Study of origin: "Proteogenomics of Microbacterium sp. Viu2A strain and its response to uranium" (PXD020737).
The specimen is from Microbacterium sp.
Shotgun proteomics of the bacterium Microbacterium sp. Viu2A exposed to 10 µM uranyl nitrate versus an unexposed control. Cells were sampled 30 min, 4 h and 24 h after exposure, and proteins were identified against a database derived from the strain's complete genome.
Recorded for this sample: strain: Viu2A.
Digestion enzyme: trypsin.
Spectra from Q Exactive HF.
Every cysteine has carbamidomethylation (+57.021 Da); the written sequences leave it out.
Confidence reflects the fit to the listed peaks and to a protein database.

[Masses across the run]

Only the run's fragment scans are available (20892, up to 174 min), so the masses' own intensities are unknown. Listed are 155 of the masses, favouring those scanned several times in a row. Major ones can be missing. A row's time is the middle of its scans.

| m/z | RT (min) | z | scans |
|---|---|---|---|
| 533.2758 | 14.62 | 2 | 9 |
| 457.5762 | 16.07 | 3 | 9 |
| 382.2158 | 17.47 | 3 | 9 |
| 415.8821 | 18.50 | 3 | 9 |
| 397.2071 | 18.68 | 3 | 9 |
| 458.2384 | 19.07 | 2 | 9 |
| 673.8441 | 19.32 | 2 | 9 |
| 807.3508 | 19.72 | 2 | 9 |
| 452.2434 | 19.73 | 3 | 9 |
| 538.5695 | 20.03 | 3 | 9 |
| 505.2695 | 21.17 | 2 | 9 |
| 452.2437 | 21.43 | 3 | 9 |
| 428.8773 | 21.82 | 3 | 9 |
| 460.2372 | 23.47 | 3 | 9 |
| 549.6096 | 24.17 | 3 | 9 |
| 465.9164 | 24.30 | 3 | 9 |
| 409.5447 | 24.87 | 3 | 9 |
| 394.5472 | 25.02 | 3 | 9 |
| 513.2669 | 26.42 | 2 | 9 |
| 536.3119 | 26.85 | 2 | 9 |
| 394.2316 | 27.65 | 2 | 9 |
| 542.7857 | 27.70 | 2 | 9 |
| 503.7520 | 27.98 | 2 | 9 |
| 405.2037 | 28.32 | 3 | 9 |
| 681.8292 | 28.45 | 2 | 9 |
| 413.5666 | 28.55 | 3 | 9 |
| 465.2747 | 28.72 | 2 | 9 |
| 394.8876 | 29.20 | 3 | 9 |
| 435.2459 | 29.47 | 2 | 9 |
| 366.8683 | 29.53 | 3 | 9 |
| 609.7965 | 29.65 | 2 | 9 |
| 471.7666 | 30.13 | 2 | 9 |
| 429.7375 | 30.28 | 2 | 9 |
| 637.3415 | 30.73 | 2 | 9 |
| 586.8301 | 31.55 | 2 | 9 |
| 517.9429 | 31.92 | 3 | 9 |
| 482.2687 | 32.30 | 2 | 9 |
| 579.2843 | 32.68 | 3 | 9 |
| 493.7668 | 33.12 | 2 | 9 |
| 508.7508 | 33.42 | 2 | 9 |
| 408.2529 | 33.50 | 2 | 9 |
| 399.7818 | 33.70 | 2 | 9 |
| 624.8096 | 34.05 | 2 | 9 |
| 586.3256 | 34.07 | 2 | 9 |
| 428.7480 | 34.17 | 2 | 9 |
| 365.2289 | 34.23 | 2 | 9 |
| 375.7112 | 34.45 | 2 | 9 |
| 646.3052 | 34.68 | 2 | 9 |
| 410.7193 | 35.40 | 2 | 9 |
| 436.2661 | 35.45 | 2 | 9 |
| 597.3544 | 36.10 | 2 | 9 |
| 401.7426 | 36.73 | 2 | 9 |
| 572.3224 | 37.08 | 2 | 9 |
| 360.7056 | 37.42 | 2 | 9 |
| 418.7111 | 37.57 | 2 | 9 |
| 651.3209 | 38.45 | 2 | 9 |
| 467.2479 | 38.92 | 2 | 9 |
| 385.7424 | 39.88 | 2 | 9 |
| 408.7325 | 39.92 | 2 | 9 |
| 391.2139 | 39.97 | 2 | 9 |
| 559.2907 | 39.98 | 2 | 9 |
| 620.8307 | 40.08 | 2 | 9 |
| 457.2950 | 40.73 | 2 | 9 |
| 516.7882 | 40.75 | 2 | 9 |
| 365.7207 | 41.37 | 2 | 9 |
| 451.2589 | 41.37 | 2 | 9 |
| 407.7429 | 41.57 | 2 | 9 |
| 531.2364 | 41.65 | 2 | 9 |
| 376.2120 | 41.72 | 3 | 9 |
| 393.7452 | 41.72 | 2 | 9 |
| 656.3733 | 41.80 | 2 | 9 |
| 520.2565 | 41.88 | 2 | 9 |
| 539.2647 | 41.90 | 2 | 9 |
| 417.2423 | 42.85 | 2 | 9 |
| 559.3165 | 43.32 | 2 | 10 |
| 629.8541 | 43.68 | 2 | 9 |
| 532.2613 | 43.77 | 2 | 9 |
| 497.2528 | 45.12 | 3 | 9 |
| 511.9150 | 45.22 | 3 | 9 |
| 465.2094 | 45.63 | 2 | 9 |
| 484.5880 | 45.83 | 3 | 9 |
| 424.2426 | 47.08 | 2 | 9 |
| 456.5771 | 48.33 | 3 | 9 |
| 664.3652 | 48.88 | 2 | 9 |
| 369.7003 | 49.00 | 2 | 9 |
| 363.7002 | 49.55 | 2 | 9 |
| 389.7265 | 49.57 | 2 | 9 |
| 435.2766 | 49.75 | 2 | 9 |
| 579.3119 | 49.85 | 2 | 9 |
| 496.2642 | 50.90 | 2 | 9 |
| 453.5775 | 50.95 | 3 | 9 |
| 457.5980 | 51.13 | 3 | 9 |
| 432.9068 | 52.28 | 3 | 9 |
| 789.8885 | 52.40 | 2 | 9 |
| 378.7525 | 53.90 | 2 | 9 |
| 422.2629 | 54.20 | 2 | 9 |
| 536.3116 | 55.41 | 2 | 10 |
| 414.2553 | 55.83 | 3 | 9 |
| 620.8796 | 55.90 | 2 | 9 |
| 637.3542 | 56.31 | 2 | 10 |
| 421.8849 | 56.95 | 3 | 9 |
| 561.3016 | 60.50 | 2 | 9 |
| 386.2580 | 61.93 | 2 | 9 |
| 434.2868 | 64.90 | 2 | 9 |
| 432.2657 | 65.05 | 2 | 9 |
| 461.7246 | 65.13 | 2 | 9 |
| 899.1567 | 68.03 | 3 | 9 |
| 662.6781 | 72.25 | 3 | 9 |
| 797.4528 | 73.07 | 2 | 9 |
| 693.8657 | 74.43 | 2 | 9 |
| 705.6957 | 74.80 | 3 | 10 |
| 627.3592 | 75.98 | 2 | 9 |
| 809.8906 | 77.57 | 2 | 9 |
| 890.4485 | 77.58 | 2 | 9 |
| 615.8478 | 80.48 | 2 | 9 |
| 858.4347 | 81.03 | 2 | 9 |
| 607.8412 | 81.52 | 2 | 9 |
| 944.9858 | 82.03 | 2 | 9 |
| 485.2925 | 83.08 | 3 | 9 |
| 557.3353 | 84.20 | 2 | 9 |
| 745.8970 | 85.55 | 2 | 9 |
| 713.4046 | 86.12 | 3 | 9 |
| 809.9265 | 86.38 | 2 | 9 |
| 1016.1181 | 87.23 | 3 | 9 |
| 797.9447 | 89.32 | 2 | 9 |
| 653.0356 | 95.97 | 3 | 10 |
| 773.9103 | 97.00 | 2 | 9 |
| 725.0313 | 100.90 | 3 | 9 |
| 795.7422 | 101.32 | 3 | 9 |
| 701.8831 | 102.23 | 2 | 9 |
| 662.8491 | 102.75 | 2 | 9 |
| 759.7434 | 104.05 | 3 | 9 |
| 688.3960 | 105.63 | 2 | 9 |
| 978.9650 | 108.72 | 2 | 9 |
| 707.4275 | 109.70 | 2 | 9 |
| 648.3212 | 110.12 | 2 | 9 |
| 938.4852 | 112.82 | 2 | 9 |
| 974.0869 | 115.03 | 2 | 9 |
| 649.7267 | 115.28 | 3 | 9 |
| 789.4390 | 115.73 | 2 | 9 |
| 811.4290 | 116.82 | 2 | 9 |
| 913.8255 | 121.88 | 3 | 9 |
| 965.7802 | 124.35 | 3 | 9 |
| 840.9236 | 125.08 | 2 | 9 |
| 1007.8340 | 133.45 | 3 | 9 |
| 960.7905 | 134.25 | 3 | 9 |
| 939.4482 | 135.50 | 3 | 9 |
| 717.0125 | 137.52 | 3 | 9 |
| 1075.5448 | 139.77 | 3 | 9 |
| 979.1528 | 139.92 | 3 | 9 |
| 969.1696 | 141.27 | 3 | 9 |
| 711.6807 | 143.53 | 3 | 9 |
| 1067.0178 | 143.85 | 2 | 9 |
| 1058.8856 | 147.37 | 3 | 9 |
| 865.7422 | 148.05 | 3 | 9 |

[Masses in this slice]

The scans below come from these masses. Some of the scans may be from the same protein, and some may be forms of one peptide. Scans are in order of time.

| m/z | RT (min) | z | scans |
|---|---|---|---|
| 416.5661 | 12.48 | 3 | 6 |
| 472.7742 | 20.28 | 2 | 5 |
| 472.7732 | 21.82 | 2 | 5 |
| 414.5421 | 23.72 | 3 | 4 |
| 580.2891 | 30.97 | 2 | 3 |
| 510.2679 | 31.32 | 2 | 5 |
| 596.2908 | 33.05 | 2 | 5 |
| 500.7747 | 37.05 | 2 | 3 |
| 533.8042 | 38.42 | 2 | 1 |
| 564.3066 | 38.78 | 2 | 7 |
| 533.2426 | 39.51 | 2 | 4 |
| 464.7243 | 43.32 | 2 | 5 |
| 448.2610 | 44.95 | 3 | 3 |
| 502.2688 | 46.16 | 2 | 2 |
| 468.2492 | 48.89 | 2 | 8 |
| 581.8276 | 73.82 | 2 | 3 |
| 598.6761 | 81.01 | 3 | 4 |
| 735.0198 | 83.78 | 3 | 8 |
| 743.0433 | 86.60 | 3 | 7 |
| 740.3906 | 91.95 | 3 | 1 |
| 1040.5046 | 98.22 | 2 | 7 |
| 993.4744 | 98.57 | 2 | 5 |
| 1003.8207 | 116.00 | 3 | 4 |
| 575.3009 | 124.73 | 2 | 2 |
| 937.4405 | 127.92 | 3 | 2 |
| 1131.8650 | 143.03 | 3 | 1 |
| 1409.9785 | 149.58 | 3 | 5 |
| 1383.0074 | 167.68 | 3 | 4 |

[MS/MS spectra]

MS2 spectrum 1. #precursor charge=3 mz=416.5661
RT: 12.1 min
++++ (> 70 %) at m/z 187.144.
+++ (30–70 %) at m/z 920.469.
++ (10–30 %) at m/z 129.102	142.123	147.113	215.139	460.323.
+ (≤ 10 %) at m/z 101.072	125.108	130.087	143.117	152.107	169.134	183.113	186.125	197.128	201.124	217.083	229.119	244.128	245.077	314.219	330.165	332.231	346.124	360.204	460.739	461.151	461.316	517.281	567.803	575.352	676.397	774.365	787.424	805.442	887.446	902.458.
Match: ITIDETDKGKK - high
From: DNA-directed RNA polymerase subunit beta' (rpoC, A0A4Y4B5L0, Microbacterium maritypicum)
Peaks accounted for:
129.102	y(1)-H2O
130.087	y(1)-NH3
147.113	y(1)
186.125	internal KG
187.144	a(2)
197.128	b(2)-H2O
201.124	internal ID-CO
215.139	b(2)
217.083	internal TD
229.119	internal ID
244.128	internal DK
245.077	internal DE
314.219	y(3)-H2O
330.165	internal TID
332.231	y(3)
346.124	internal DET
460.323	y(4)
460.739	y(8) 2+
461.151	internal DETD
517.281	y(9) 2+
567.803	y(10) 2+
575.352	y(5)
676.397	y(6)
787.424	y(7)-H2O
805.442	y(7)
902.458	y(8)-H2O
920.469	y(8)

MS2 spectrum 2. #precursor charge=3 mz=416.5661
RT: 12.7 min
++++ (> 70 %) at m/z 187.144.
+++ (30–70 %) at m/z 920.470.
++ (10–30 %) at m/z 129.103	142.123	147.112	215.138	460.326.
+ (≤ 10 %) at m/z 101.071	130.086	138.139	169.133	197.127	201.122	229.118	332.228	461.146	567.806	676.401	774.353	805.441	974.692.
Same precursor as scan 1. Recurring here: scan 1's b(2), y(1), y(3), y(4), y(6), y(7), y(8) and y(10) 2+.
Match: ITIDETDKGKK - high
From: DNA-directed RNA polymerase subunit beta' (rpoC, A0A4Y4B5L0, Microbacterium maritypicum)
Peaks accounted for:
129.103	y(1)-H2O
130.086	y(1)-NH3
147.112	y(1)
187.144	a(2)
197.127	b(2)-H2O
201.122	internal ID-CO
215.138	b(2)
229.118	internal ID
332.228	y(3)
460.326	y(4)
567.806	y(10) 2+
676.401	y(6)
805.441	y(7)
920.470	y(8)

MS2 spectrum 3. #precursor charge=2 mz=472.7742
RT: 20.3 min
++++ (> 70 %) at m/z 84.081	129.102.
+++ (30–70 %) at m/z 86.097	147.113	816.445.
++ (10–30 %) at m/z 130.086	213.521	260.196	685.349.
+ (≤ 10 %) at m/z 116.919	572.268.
Match: KGADEAILK - high
From: DNA-directed RNA polymerase subunit beta' (rpoC, A0A4Y4B5L0, Microbacterium maritypicum)
Peaks accounted for:
84.081	imm K-NH3
86.097	imm L/I
129.102	y(1)-H2O
130.086	y(1)-NH3
147.113	y(1)
260.196	y(2)
572.268	b(6)
685.349	b(7)
816.445	y(8)

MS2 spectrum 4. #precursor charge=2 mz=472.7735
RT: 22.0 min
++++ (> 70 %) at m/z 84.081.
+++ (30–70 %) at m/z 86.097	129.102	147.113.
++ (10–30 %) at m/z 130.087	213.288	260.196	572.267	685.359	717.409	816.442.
The same precursor as scan 3, but 2 min later. Recurring here: that scan's b(6), b(7), y(1), y(2) and y(8).
Match: KGADEAILK - high
From: DNA-directed RNA polymerase subunit beta' (rpoC, A0A4Y4B5L0, Microbacterium maritypicum)
Peaks accounted for:
84.081	imm K-NH3
86.097	imm L/I
129.102	y(1)-H2O
130.087	y(1)-NH3
147.113	y(1)
260.196	y(2)
572.267	b(6)
685.359	b(7)
816.442	y(8)

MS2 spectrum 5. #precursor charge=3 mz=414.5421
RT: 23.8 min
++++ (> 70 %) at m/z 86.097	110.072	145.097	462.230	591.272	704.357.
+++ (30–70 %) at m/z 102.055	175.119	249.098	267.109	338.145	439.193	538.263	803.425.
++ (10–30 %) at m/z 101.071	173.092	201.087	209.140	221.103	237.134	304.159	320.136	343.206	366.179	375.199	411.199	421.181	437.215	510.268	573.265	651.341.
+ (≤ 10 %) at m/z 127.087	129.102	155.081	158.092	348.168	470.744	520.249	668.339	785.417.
Match: TAEHVIESAER - high
From: Uncharacterized protein (MLI01_28570, A0A4Y4BB27, Microbacterium maritypicum)
Peaks accounted for:
86.097	imm L/I
102.055	imm E
110.072	imm H
145.097	a(2)
155.081	b(2)-H2O
158.092	y(1)-NH3
173.092	b(2)
175.119	y(1)
201.087	internal AE
209.140	internal HV-CO
237.134	internal HV
249.098	internal EH-H2O
267.109	internal EH
304.159	y(2)
320.136	internal AEH-H2O
338.145	internal AEH
348.168	internal EHV-H2O
366.179	internal EHV
375.199	y(3)
411.199	a(4)
421.181	b(4)-H2O
437.215	internal AEHV
439.193	b(4)
462.230	y(4)
470.744	y(8) 2+
510.268	a(5)
520.249	b(5)-H2O
538.263	b(5)
573.265	y(5)-H2O
591.272	y(5)
651.341	b(6)
704.357	y(6)
785.417	y(7)-H2O
803.425	y(7)

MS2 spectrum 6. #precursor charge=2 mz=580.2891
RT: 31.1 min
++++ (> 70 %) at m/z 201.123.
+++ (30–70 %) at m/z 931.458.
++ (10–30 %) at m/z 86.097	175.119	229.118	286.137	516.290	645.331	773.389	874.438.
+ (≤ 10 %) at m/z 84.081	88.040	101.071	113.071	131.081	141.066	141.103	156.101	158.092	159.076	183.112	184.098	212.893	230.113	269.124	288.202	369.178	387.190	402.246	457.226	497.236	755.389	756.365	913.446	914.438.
Match: DLGTQENNIR - high
From: DNA-directed RNA polymerase subunit beta' (rpoC, A0A4Y4B5L0, Microbacterium maritypicum)
Peaks accounted for:
86.097	imm L/I
88.040	a(1)
101.071	imm Q
131.081	internal GT-CO
141.066	internal GT-H2O
158.092	y(1)-NH3
159.076	internal GT
175.119	y(1)
201.123	a(2)
229.118	b(2)
230.113	internal TQ
286.137	b(3)
288.202	y(2)
369.178	b(4)-H2O
387.190	b(4)
402.246	y(3)
457.226	y(8)-H2O 2+
497.236	b(5)-H2O
516.290	y(4)
645.331	y(5)
756.365	y(6)-NH3
773.389	y(6)
874.438	y(7)
913.446	y(8)-H2O
914.438	y(8)-NH3
931.458	y(8)

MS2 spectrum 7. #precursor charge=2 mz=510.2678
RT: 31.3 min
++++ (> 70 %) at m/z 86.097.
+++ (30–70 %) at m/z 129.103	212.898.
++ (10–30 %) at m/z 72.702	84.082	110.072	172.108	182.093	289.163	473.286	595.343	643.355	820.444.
Match: QALSM(ox)AINR - fairly high
From: ABC transporter substrate-binding protein (F6W70_05415, A0AAD3ZZA7, Microbacterium maritypicum)
Peaks accounted for:
86.097	imm L/I
172.108	a(2)
182.093	b(2)-H2O
289.163	y(2)
473.286	y(4)
643.355	y(6)-CH4SO
820.444	y(7)

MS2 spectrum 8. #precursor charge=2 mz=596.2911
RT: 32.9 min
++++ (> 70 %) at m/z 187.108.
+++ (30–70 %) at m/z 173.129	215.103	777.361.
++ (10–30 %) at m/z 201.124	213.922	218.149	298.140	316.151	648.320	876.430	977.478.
Match: DVTVEATEEAK - high
From: DNA-directed RNA polymerase subunit beta' (rpoC, A0A4Y4B5L0, Microbacterium maritypicum)
Peaks accounted for:
187.108	a(2)
201.124	y(2)-NH3
215.103	b(2)
218.149	y(2)
298.140	b(3)-H2O
316.151	b(3)
648.320	y(6)
777.361	y(7)
876.430	y(8)
977.478	y(9)

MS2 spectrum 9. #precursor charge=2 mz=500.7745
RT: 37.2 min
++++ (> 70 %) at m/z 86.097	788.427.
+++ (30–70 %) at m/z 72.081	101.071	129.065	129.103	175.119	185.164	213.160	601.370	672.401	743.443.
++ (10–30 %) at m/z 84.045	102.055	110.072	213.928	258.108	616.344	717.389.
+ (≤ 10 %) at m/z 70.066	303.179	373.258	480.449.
Match: GAEAAVEVVR - high
From: 5-oxoprolinase/urea amidolyase family protein (F6W70_11615, A0AAD3ZY50, Microbacterium maritypicum)
Peaks accounted for:
72.081	imm V
84.045	imm E-H2O
101.071	a(2)
102.055	imm E
129.065	b(2)
175.119	y(1)
258.108	b(3)
373.258	y(3)
601.370	y(5)
672.401	y(6)
743.443	y(7)

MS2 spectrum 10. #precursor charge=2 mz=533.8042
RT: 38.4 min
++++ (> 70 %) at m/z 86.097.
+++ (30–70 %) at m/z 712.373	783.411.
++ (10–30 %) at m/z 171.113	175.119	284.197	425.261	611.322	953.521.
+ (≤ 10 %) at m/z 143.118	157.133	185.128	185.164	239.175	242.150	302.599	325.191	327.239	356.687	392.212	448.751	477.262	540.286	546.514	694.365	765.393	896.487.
Match: IGLATADHIR - high
From: DNA-directed RNA polymerase subunit beta' (rpoC, A0A4Y4B5L0, Microbacterium maritypicum)
Peaks accounted for:
86.097	imm L/I
143.118	a(2)
157.133	internal LA-CO
171.113	b(2)
175.119	y(1)
185.128	internal LA
242.150	internal GLA
284.197	b(3)
356.687	y(6) 2+
392.212	y(7) 2+
425.261	y(3)
448.751	y(8) 2+
477.262	y(9) 2+
540.286	y(4)
611.322	y(5)
694.365	y(6)-H2O
712.373	y(6)
765.393	y(7)-H2O
783.411	y(7)
896.487	y(8)
953.521	y(9)

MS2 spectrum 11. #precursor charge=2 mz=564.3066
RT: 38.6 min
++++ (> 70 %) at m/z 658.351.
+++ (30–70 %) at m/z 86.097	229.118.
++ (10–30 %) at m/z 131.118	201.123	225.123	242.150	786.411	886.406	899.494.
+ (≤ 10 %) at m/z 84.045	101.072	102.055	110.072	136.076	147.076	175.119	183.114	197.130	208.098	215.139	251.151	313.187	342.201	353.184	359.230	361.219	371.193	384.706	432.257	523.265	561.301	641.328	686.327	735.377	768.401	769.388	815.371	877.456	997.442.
Match: VEIQPEASVR - high
From: ABC transporter substrate-binding protein (NMQ05_07610, A0ACD4BA90, Microbacterium maritypicum)
Peaks accounted for:
84.045	imm E-H2O
86.097	imm L/I
101.072	imm Q
102.055	imm E
175.119	y(1)
201.123	a(2)
229.118	b(2)
342.201	b(3)
353.184	internal EIQ-H2O
361.219	y(3)
371.193	internal EIQ
384.706	y(7)-H2O 2+
432.257	y(4)
561.301	y(5)
641.328	y(6)-NH3
658.351	y(6)
768.401	y(7)-H2O
769.388	y(7)-NH3
786.411	y(7)
899.494	y(8)
Further peaks fit a co-eluting peptide: LQAEYANYR/2 at m/z 564.28, with b(2) 242.150, b(3) 313.187, y(4) 523.265, y(5) 686.327, y(6) 815.371, y(7) 886.406

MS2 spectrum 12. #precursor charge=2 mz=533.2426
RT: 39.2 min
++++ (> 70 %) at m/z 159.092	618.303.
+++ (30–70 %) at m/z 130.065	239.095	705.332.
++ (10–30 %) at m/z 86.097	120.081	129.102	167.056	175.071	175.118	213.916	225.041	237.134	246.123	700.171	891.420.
Match: SSWSPSVCR - high
From: DUF501 domain-containing protein (F6W70_05095, A0AAD3ZZR4, Microbacterium maritypicum)
Peaks accounted for:
159.092	imm W
175.071	b(2)
175.118	y(1)
618.303	y(5)
705.332	y(6)
891.420	y(7)

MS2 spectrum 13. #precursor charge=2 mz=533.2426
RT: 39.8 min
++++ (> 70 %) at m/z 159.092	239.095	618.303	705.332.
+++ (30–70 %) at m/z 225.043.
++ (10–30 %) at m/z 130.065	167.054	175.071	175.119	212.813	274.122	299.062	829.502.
Same precursor as scan 12. Recurring here: that scan's b(2), y(1), y(5) and y(6).
Match: SSWSPSVCR - high
From: DUF501 domain-containing protein (F6W70_05095, A0AAD3ZZR4, Microbacterium maritypicum)
Peaks accounted for:
159.092	imm W
175.071	b(2)
175.119	y(1)
618.303	y(5)
705.332	y(6)

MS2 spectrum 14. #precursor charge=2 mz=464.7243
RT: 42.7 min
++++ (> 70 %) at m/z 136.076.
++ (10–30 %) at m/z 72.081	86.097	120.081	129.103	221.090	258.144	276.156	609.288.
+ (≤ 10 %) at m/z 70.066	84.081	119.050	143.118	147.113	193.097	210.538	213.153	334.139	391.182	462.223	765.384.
Match: YGVFADEK - high
From: ABC transporter substrate-binding protein (NMQ05_07610, A0ACD4BA90, Microbacterium maritypicum)
Peaks accounted for:
72.081	imm V
84.081	imm K-NH3
120.081	imm F
129.103	y(1)-H2O
136.076	imm Y
147.113	y(1)
193.097	a(2)
221.090	b(2)
258.144	y(2)-H2O
276.156	y(2)
334.139	internal FAD
391.182	y(3)
462.223	y(4)
609.288	y(5)
765.384	y(7)

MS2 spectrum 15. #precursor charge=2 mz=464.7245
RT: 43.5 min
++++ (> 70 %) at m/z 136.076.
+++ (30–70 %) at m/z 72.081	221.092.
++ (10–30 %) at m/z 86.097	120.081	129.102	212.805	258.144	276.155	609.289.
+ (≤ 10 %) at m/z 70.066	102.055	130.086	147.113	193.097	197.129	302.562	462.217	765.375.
Same precursor as scan 14. Recurring here: that scan's b(2), y(1), y(2), y(4), y(5) and y(7).
Match: YGVFADEK - high
From: ABC transporter substrate-binding protein (NMQ05_07610, A0ACD4BA90, Microbacterium maritypicum)
Peaks accounted for:
72.081	imm V
102.055	imm E
120.081	imm F
129.102	y(1)-H2O
130.086	y(1)-NH3
136.076	imm Y
147.113	y(1)
193.097	a(2)
221.092	b(2)
258.144	y(2)-H2O
276.155	y(2)
462.217	y(4)
609.289	y(5)
765.375	y(7)

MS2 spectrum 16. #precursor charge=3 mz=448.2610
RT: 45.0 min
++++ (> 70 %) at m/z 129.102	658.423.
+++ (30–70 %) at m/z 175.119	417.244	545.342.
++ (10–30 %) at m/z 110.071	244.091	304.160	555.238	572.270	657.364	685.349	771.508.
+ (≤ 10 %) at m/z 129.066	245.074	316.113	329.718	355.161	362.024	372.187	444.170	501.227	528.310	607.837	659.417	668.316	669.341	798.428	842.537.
Relative to scan 3, the neutral mass is about 398.23 Da heavier. Shared peaks include scan 3's b(6) and b(7). Shifted by that mass: scan 3's y(1) to 545.342 (y(4) here), y(2) to 658.423 (y(5) here).
Match: KGADEAILKLER - high
From: DNA-directed RNA polymerase subunit beta' (rpoC, A0A4Y4B5L0, Microbacterium maritypicum)
Peaks accounted for:
129.066	internal GA
175.119	y(1)
244.091	internal GAD
245.074	internal DE
304.160	y(2)
316.113	internal ADE
329.718	y(5) 2+
355.161	b(4)-NH3
372.187	b(4)
417.244	y(3)
501.227	b(5)
528.310	y(4)-NH3
545.342	y(4)
555.238	b(6)-NH3
572.270	b(6)
607.837	y(11) 2+
658.423	y(5)
668.316	b(7)-NH3
685.349	b(7)
771.508	y(6)
798.428	b(8)
842.537	y(7)

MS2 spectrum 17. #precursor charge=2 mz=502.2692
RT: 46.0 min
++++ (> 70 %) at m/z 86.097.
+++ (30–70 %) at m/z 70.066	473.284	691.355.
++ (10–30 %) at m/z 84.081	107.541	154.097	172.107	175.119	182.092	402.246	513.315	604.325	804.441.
Match: QALSMAINR - high
From: ABC transporter substrate-binding protein (F6W70_05415, A0AAD3ZZA7, Microbacterium maritypicum)
Peaks accounted for:
86.097	imm L/I
172.107	a(2)
175.119	y(1)
182.092	b(2)-H2O
402.246	y(3)
473.284	y(4)
604.325	y(5)
691.355	y(6)
804.441	y(7)

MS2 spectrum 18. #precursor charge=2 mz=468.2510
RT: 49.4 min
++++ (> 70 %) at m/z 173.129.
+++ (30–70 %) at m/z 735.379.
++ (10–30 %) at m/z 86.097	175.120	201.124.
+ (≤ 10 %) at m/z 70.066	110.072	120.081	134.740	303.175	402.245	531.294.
Match: SIGFEVQR - high
From: ABC transporter substrate-binding protein (NMQ05_07610, A0ACD4BA90, Microbacterium maritypicum)
Peaks accounted for:
86.097	imm L/I
120.081	imm F
173.129	a(2)
175.120	y(1)
201.124	b(2)
303.175	y(2)
402.245	y(3)
531.294	y(4)
735.379	y(6)

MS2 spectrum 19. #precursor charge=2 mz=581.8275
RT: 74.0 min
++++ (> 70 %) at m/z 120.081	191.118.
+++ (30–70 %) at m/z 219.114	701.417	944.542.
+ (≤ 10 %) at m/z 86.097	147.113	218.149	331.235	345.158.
Match: AFGSVGEAILAK - fairly high
From: DNA-directed RNA polymerase subunit beta' (rpoC, A0A4Y4B5L0, Microbacterium maritypicum)
Peaks accounted for:
86.097	imm L/I
120.081	imm F
147.113	y(1)
191.118	a(2)
218.149	y(2)
219.114	b(2)
331.235	y(3)
345.158	b(4)-H2O
701.417	y(7)
944.542	y(10)

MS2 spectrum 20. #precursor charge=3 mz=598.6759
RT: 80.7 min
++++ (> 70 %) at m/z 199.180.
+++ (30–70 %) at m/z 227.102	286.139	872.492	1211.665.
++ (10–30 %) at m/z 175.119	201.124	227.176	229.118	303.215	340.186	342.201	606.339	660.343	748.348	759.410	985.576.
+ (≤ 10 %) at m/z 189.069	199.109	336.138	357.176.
Match: LIDLGAPEIIVNNEKR - high
From: DNA-directed RNA polymerase subunit beta' (rpoC, A0A4Y4B5L0, Microbacterium maritypicum)
Peaks accounted for:
175.119	y(1)
199.109	internal PE-CO
199.180	a(2)
201.124	internal ID-CO
227.102	internal PE
227.176	b(2)
229.118	internal ID
286.139	internal DLG
303.215	y(2)
340.186	internal PEI
342.201	b(3)
357.176	internal DLGA
606.339	y(10) 2+
660.343	y(5)
759.410	y(6)
872.492	y(7)
985.576	y(8)
1211.665	y(10)

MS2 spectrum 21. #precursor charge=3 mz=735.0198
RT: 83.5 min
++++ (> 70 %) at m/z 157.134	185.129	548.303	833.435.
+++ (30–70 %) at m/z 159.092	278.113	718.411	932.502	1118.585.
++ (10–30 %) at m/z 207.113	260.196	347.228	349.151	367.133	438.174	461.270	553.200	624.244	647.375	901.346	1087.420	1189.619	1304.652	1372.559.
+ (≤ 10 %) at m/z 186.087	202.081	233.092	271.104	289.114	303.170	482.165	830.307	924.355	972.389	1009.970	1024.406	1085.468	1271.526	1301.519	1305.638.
Match: IAYNADGGHDAWVDAVSNSIK - high
From: ABC transporter substrate-binding protein (F6W70_05415, A0AAD3ZZA7, Microbacterium maritypicum)
Peaks accounted for:
157.134	a(2)
159.092	imm W
185.129	b(2)
186.087	internal NA
202.081	internal SN
260.196	y(2)
271.104	internal SNS-H2O
278.113	internal YN
289.114	internal SNS
347.228	y(3)
349.151	internal AYN
367.133	internal DGGH
461.270	y(4)
548.303	y(5)
647.375	y(6)
718.411	y(7)
833.435	y(8)
932.502	y(9)
1009.970	y(19) 2+
1085.468	b(11)
1118.585	y(10)
1189.619	y(11)
1271.526	b(12)
1304.652	y(12)

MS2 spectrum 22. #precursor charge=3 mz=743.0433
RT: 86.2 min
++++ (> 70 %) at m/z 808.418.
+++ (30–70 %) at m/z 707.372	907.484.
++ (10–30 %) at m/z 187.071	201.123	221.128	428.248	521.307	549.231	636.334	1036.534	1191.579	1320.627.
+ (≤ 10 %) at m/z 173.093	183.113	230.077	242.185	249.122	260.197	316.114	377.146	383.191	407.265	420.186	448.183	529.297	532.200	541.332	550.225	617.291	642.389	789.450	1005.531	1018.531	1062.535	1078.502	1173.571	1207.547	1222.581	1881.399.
Match: IKEGLTFTDGEEVTADNFIK - high
From: ABC transporter substrate-binding protein (F6W70_05415, A0AAD3ZZA7, Microbacterium maritypicum)
Peaks accounted for:
173.093	internal TA
183.113	internal VT-H2O
187.071	internal EG
201.123	internal VT
221.128	internal TF-CO
230.077	internal DN
242.185	b(2)
249.122	internal TF
260.197	y(2)
316.114	internal GEE
377.146	internal DNF
407.265	y(3)
428.248	b(4)
448.183	internal ADNF
521.307	y(4)
541.332	b(5)
636.334	y(5)
642.389	b(6)
707.372	y(6)
789.450	b(7)
808.418	y(7)
907.484	y(8)
1005.531	b(9)
1036.534	y(9)
1062.535	b(10)
1173.571	b(11)-H2O
1191.579	b(11)
1222.581	y(11)
1320.627	b(12)

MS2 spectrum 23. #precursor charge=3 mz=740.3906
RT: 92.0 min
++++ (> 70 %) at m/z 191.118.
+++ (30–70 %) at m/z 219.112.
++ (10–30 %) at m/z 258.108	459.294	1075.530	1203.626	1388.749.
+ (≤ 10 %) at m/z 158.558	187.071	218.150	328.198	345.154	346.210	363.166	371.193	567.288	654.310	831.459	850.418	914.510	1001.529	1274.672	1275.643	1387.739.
Relative to scan 19, the neutral mass is about 1056.51 Da heavier. The peaks in common include scan 19's b(2) and y(2). Moved by the same mass: scan 19's y(1) to 1203.626 (y(11) here), y(3) to 1387.739 (y(13) here).
Match: AFGSVGEAILAKDEGSLDLQAK - fairly high
From: DNA-directed RNA polymerase subunit beta' (rpoC, A0A4Y4B5L0, Microbacterium maritypicum)
Peaks accounted for:
187.071	internal GE
191.118	a(2)
218.150	y(2)
219.112	b(2)
258.108	internal GEA
328.198	y(3)-H2O
345.154	b(4)-H2O
346.210	y(3)
363.166	b(4)
371.193	internal GEAI
459.294	y(4)
831.459	y(8)
1001.529	b(20) 2+
1075.530	y(10)
1203.626	y(11)
1274.672	y(12)
1387.739	y(13)
1388.749	y(13) M+1

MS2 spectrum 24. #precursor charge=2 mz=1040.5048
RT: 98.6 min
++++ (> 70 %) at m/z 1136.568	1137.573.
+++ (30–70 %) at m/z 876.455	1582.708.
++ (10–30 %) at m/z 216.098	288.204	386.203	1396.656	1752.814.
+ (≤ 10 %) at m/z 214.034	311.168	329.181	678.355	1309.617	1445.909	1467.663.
Match: NTLGIDASGDPYPTFQDLR - fairly high
From: ABC transporter substrate-binding protein (F6W70_05415, A0AAD3ZZA7, Microbacterium maritypicum)
Peaks accounted for:
216.098	b(2)
288.204	y(2)
311.168	b(3)-H2O
329.181	b(3)
386.203	b(4)
678.355	y(5)
876.455	y(7)
1136.568	y(9)
1137.573	y(9) M+1

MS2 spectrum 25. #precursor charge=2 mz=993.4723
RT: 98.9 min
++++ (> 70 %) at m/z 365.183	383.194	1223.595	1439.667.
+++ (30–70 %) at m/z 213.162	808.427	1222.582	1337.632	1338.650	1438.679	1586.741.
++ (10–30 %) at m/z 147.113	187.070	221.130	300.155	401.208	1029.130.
Compared with scan 22, the neutral mass is about 241.18 Da lighter. Shared peaks include scan 22's y(7) and y(11). Shifted by that mass: scan 22's b(4) to 187.070 (b(2) here), b(5) to 300.155 (b(3) here), b(6) to 401.208 (b(4) here).
Match: EGLTFTDGEEVTADNFIK - fairly high
From: ABC transporter substrate-binding protein (F6W70_05415, A0AAD3ZZA7, Microbacterium maritypicum)
Peaks accounted for:
147.113	y(1)
187.070	b(2)
300.155	b(3)
383.194	b(4)-H2O
401.208	b(4)
808.427	y(7)
1222.582	y(11)
1337.632	y(12)
1438.679	y(13)

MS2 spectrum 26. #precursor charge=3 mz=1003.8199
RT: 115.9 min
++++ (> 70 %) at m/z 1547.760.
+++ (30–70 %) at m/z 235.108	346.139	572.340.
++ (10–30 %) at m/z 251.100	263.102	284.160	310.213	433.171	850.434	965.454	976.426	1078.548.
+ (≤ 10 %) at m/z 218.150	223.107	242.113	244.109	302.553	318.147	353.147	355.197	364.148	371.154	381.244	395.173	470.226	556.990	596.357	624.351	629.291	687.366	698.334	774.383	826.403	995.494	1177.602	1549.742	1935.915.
Match: DFTSPVIAGWSDSVPGSEVLDYDPEKAK - fairly high
From: ABC transporter substrate-binding protein (F6W70_05415, A0AAD3ZZA7, Microbacterium maritypicum)
Peaks accounted for:
218.150	y(2)
235.108	a(2)
242.113	internal PGS
244.109	internal GW
263.102	b(2)
284.160	internal SPV
310.213	internal PVI
346.139	b(3)-H2O
355.197	internal PEK
364.148	b(3)
371.154	internal PGSE
433.171	b(4)-H2O
470.226	internal DPEK
572.340	y(5)
624.351	internal PVIAGW
629.291	b(6)-H2O
687.366	y(6)
774.383	y(14) 2+
850.434	y(7)
965.454	y(8)
1078.548	y(9)
1177.602	y(10)
1547.760	y(14)
1935.915	y(18)

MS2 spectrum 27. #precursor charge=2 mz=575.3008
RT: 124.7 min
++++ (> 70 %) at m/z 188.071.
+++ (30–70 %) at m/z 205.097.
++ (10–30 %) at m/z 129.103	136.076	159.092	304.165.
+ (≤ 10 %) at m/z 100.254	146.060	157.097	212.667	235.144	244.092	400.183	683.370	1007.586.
Match: GVGGEVLAYVW - high
From: Small ribosomal subunit protein uS8 (rpsH, A0A4Y4B6G3, Microbacterium maritypicum)
Peaks accounted for:
129.103	a(2)
136.076	imm Y
157.097	b(2)
159.092	imm W
205.097	y(1)
244.092	internal GGE
304.165	y(2)
400.183	b(5)
683.370	b(8)

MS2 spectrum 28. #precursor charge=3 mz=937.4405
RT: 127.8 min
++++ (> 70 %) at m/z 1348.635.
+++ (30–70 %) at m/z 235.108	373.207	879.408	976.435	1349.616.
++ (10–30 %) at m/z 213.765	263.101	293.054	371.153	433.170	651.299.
Relative to scan 26, this peptide measures about 199.14 Da lighter. The peaks in common include scan 26's b(2). Shifted by that mass: scan 26's y(5) to 373.207 (y(3) here), y(7) to 651.299 (y(5) here), y(9) to 879.408 (y(7) here), y(14) to 1348.635 (y(12) here).
Match: DFTSPVIAGWSDSVPGSEVLDYDPEK - low
From: ABC transporter substrate-binding protein (F6W70_05415, A0AAD3ZZA7, Microbacterium maritypicum), if the peptide is right
Peaks accounted for:
235.108	a(2)
263.101	b(2)
371.153	internal PGSE
373.207	y(3)
433.170	b(4)-H2O
651.299	y(5)
879.408	y(7)
1348.635	y(12)

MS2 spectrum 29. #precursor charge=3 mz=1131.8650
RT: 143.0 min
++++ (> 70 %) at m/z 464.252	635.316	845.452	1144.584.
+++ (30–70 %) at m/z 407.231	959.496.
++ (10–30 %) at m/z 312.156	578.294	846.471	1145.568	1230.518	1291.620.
Match: LGYSAFYPLPDVAFEDMDAFGQNPIGNGPYK - fairly high
From: ABC transporter substrate-binding protein (F6W70_05415, A0AAD3ZZA7, Microbacterium maritypicum)
Peaks accounted for:
312.156	internal PDV
407.231	y(3)
464.252	y(4)
578.294	y(5)
635.316	y(6)
845.452	y(8)
959.496	y(9)
1144.584	y(11)

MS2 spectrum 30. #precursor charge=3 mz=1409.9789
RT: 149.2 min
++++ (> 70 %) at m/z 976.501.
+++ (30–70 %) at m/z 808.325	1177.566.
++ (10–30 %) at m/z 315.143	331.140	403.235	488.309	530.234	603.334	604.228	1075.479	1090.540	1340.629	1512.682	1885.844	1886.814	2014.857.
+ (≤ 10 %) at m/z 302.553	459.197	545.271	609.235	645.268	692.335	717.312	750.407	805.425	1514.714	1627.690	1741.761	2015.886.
Match: SGWQADYPGLYNFLGPLYATGAGSNDGDYSNPEFDDLIK - fairly high
From: ABC transporter substrate-binding protein (F6W70_05415, A0AAD3ZZA7, Microbacterium maritypicum)
Peaks accounted for:
315.143	internal WQ
331.140	b(3)
459.197	b(4)
488.309	y(4)
530.234	b(5)
545.271	internal PGLYN
603.334	y(5)
604.228	internal PEFDD
645.268	b(6)
692.335	internal PGLYNF
717.312	internal PEFDDL
750.407	y(6)
808.325	b(7)
976.501	y(8)
1075.479	b(10)
1090.540	y(9)
1177.566	y(10)
1340.629	y(11)
1512.682	y(13)
1627.690	y(14)
1741.761	y(15)
1885.844	y(17)

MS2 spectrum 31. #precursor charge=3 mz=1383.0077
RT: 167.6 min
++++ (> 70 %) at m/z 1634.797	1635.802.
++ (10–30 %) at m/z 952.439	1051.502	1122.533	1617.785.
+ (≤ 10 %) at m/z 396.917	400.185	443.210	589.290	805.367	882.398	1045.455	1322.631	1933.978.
Match: FYATQEAAYADLLSNEVDVIDAIPTNSLAVFTDELGDR - low
From: ABC transporter substrate-binding protein (F6W70_05415, A0AAD3ZZA7, Microbacterium maritypicum), if the peptide is right
Peaks accounted for:
443.210	internal EVDV
589.290	y(5)
805.367	y(7)
882.398	b(8)
952.439	y(8)
1045.455	b(9)
1051.502	y(9)
1122.533	y(10)
1617.785	y(15)-NH3
1634.797	y(15)
1635.802	y(15) M+1
1933.978	y(18)

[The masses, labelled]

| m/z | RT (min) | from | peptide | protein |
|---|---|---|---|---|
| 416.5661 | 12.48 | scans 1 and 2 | ITIDETDKGKK | rpoC |
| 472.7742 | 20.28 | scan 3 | KGADEAILK | rpoC |
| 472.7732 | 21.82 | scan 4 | KGADEAILK | rpoC |
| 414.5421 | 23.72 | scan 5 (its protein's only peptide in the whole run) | TAEHVIESAER | Uncharacterized protein (A0A4Y4BB27) (rests on one peptide) |
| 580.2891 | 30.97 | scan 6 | DLGTQENNIR | rpoC |
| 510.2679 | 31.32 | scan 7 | QALSM(ox)AINR | ABC transporter substrate-binding protein (A0AAD3ZZA7) |
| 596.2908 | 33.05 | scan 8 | DVTVEATEEAK | rpoC |
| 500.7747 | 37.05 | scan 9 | GAEAAVEVVR | 5-oxoprolinase/urea amidolyase family protein (A0AAD3ZY50) |
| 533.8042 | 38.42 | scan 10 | IGLATADHIR | rpoC |
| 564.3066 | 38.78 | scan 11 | VEIQPEASVR | ABC transporter substrate-binding protein (A0ACD4BA90) |
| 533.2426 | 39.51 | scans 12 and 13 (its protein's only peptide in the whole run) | SSWSPSVCR | DUF501 domain-containing protein (A0AAD3ZZR4) (rests on one peptide) |
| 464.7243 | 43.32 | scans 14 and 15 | YGVFADEK | ABC transporter substrate-binding protein (A0ACD4BA90) |
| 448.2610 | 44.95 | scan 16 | KGADEAILKLER | rpoC |
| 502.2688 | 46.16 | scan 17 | QALSMAINR | ABC transporter substrate-binding protein (A0AAD3ZZA7) |
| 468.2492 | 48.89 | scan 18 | SIGFEVQR | ABC transporter substrate-binding protein (A0ACD4BA90) |
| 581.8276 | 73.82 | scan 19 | AFGSVGEAILAK | rpoC |
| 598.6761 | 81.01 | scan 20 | LIDLGAPEIIVNNEKR | rpoC |
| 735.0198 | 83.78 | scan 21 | IAYNADGGHDAWVDAVSNSIK | ABC transporter substrate-binding protein (A0AAD3ZZA7) |
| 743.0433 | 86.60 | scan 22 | IKEGLTFTDGEEVTADNFIK | ABC transporter substrate-binding protein (A0AAD3ZZA7) |
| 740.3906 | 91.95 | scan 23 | AFGSVGEAILAKDEGSLDLQAK | rpoC |
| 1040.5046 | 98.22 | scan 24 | NTLGIDASGDPYPTFQDLR | ABC transporter substrate-binding protein (A0AAD3ZZA7) |
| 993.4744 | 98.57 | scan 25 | EGLTFTDGEEVTADNFIK | ABC transporter substrate-binding protein (A0AAD3ZZA7) |
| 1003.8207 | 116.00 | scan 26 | DFTSPVIAGWSDSVPGSEVLDYDPEKAK | ABC transporter substrate-binding protein (A0AAD3ZZA7) |
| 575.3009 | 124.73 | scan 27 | GVGGEVLAYVW | rpsH |
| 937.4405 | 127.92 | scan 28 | DFTSPVIAGWSDSVPGSEVLDYDPEK (uncertain) | ABC transporter substrate-binding protein (A0AAD3ZZA7), if the peptide is right |
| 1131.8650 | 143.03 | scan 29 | LGYSAFYPLPDVAFEDMDAFGQNPIGNGPYK | ABC transporter substrate-binding protein (A0AAD3ZZA7) |
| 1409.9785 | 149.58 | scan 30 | SGWQADYPGLYNFLGPLYATGAGSNDGDYSNPEFDDLIK | ABC transporter substrate-binding protein (A0AAD3ZZA7) |
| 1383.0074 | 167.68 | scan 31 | FYATQEAAYADLLSNEVDVIDAIPTNSLAVFTDELGDR (uncertain) | ABC transporter substrate-binding protein (A0AAD3ZZA7), if the peptide is right |

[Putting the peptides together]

- Scans 1, 2, 3, 4, 6, 8, 10, 16, 19, 20 and 23: 9 peptides of DNA-directed RNA polymerase subunit beta' (rpoC, A0A4Y4B5L0, Microbacterium maritypicum). These scans cover residues 12-21, 147-156, 210-221, 357-372, 601-622, 1038-1048 and 1242-1252 of its 1291 residues.
- Scans 7, 17, 21, 22, 24, 25, 26, 29 and 30: 8 peptides of ABC transporter substrate-binding protein (F6W70_05415, A0AAD3ZZA7, Microbacterium maritypicum). These scans cover residues 113-132, 190-220, 324-332, 349-376, 394-433 and 447-485 of its 550 residues. Scans 28 and 31 may belong here too.
- Scans 11, 14, 15 and 18: 3 peptides of ABC transporter substrate-binding protein (NMQ05_07610, A0ACD4BA90, Microbacterium maritypicum). These scans cover residues 243-252, 299-306 and 410-417 of its 537 residues.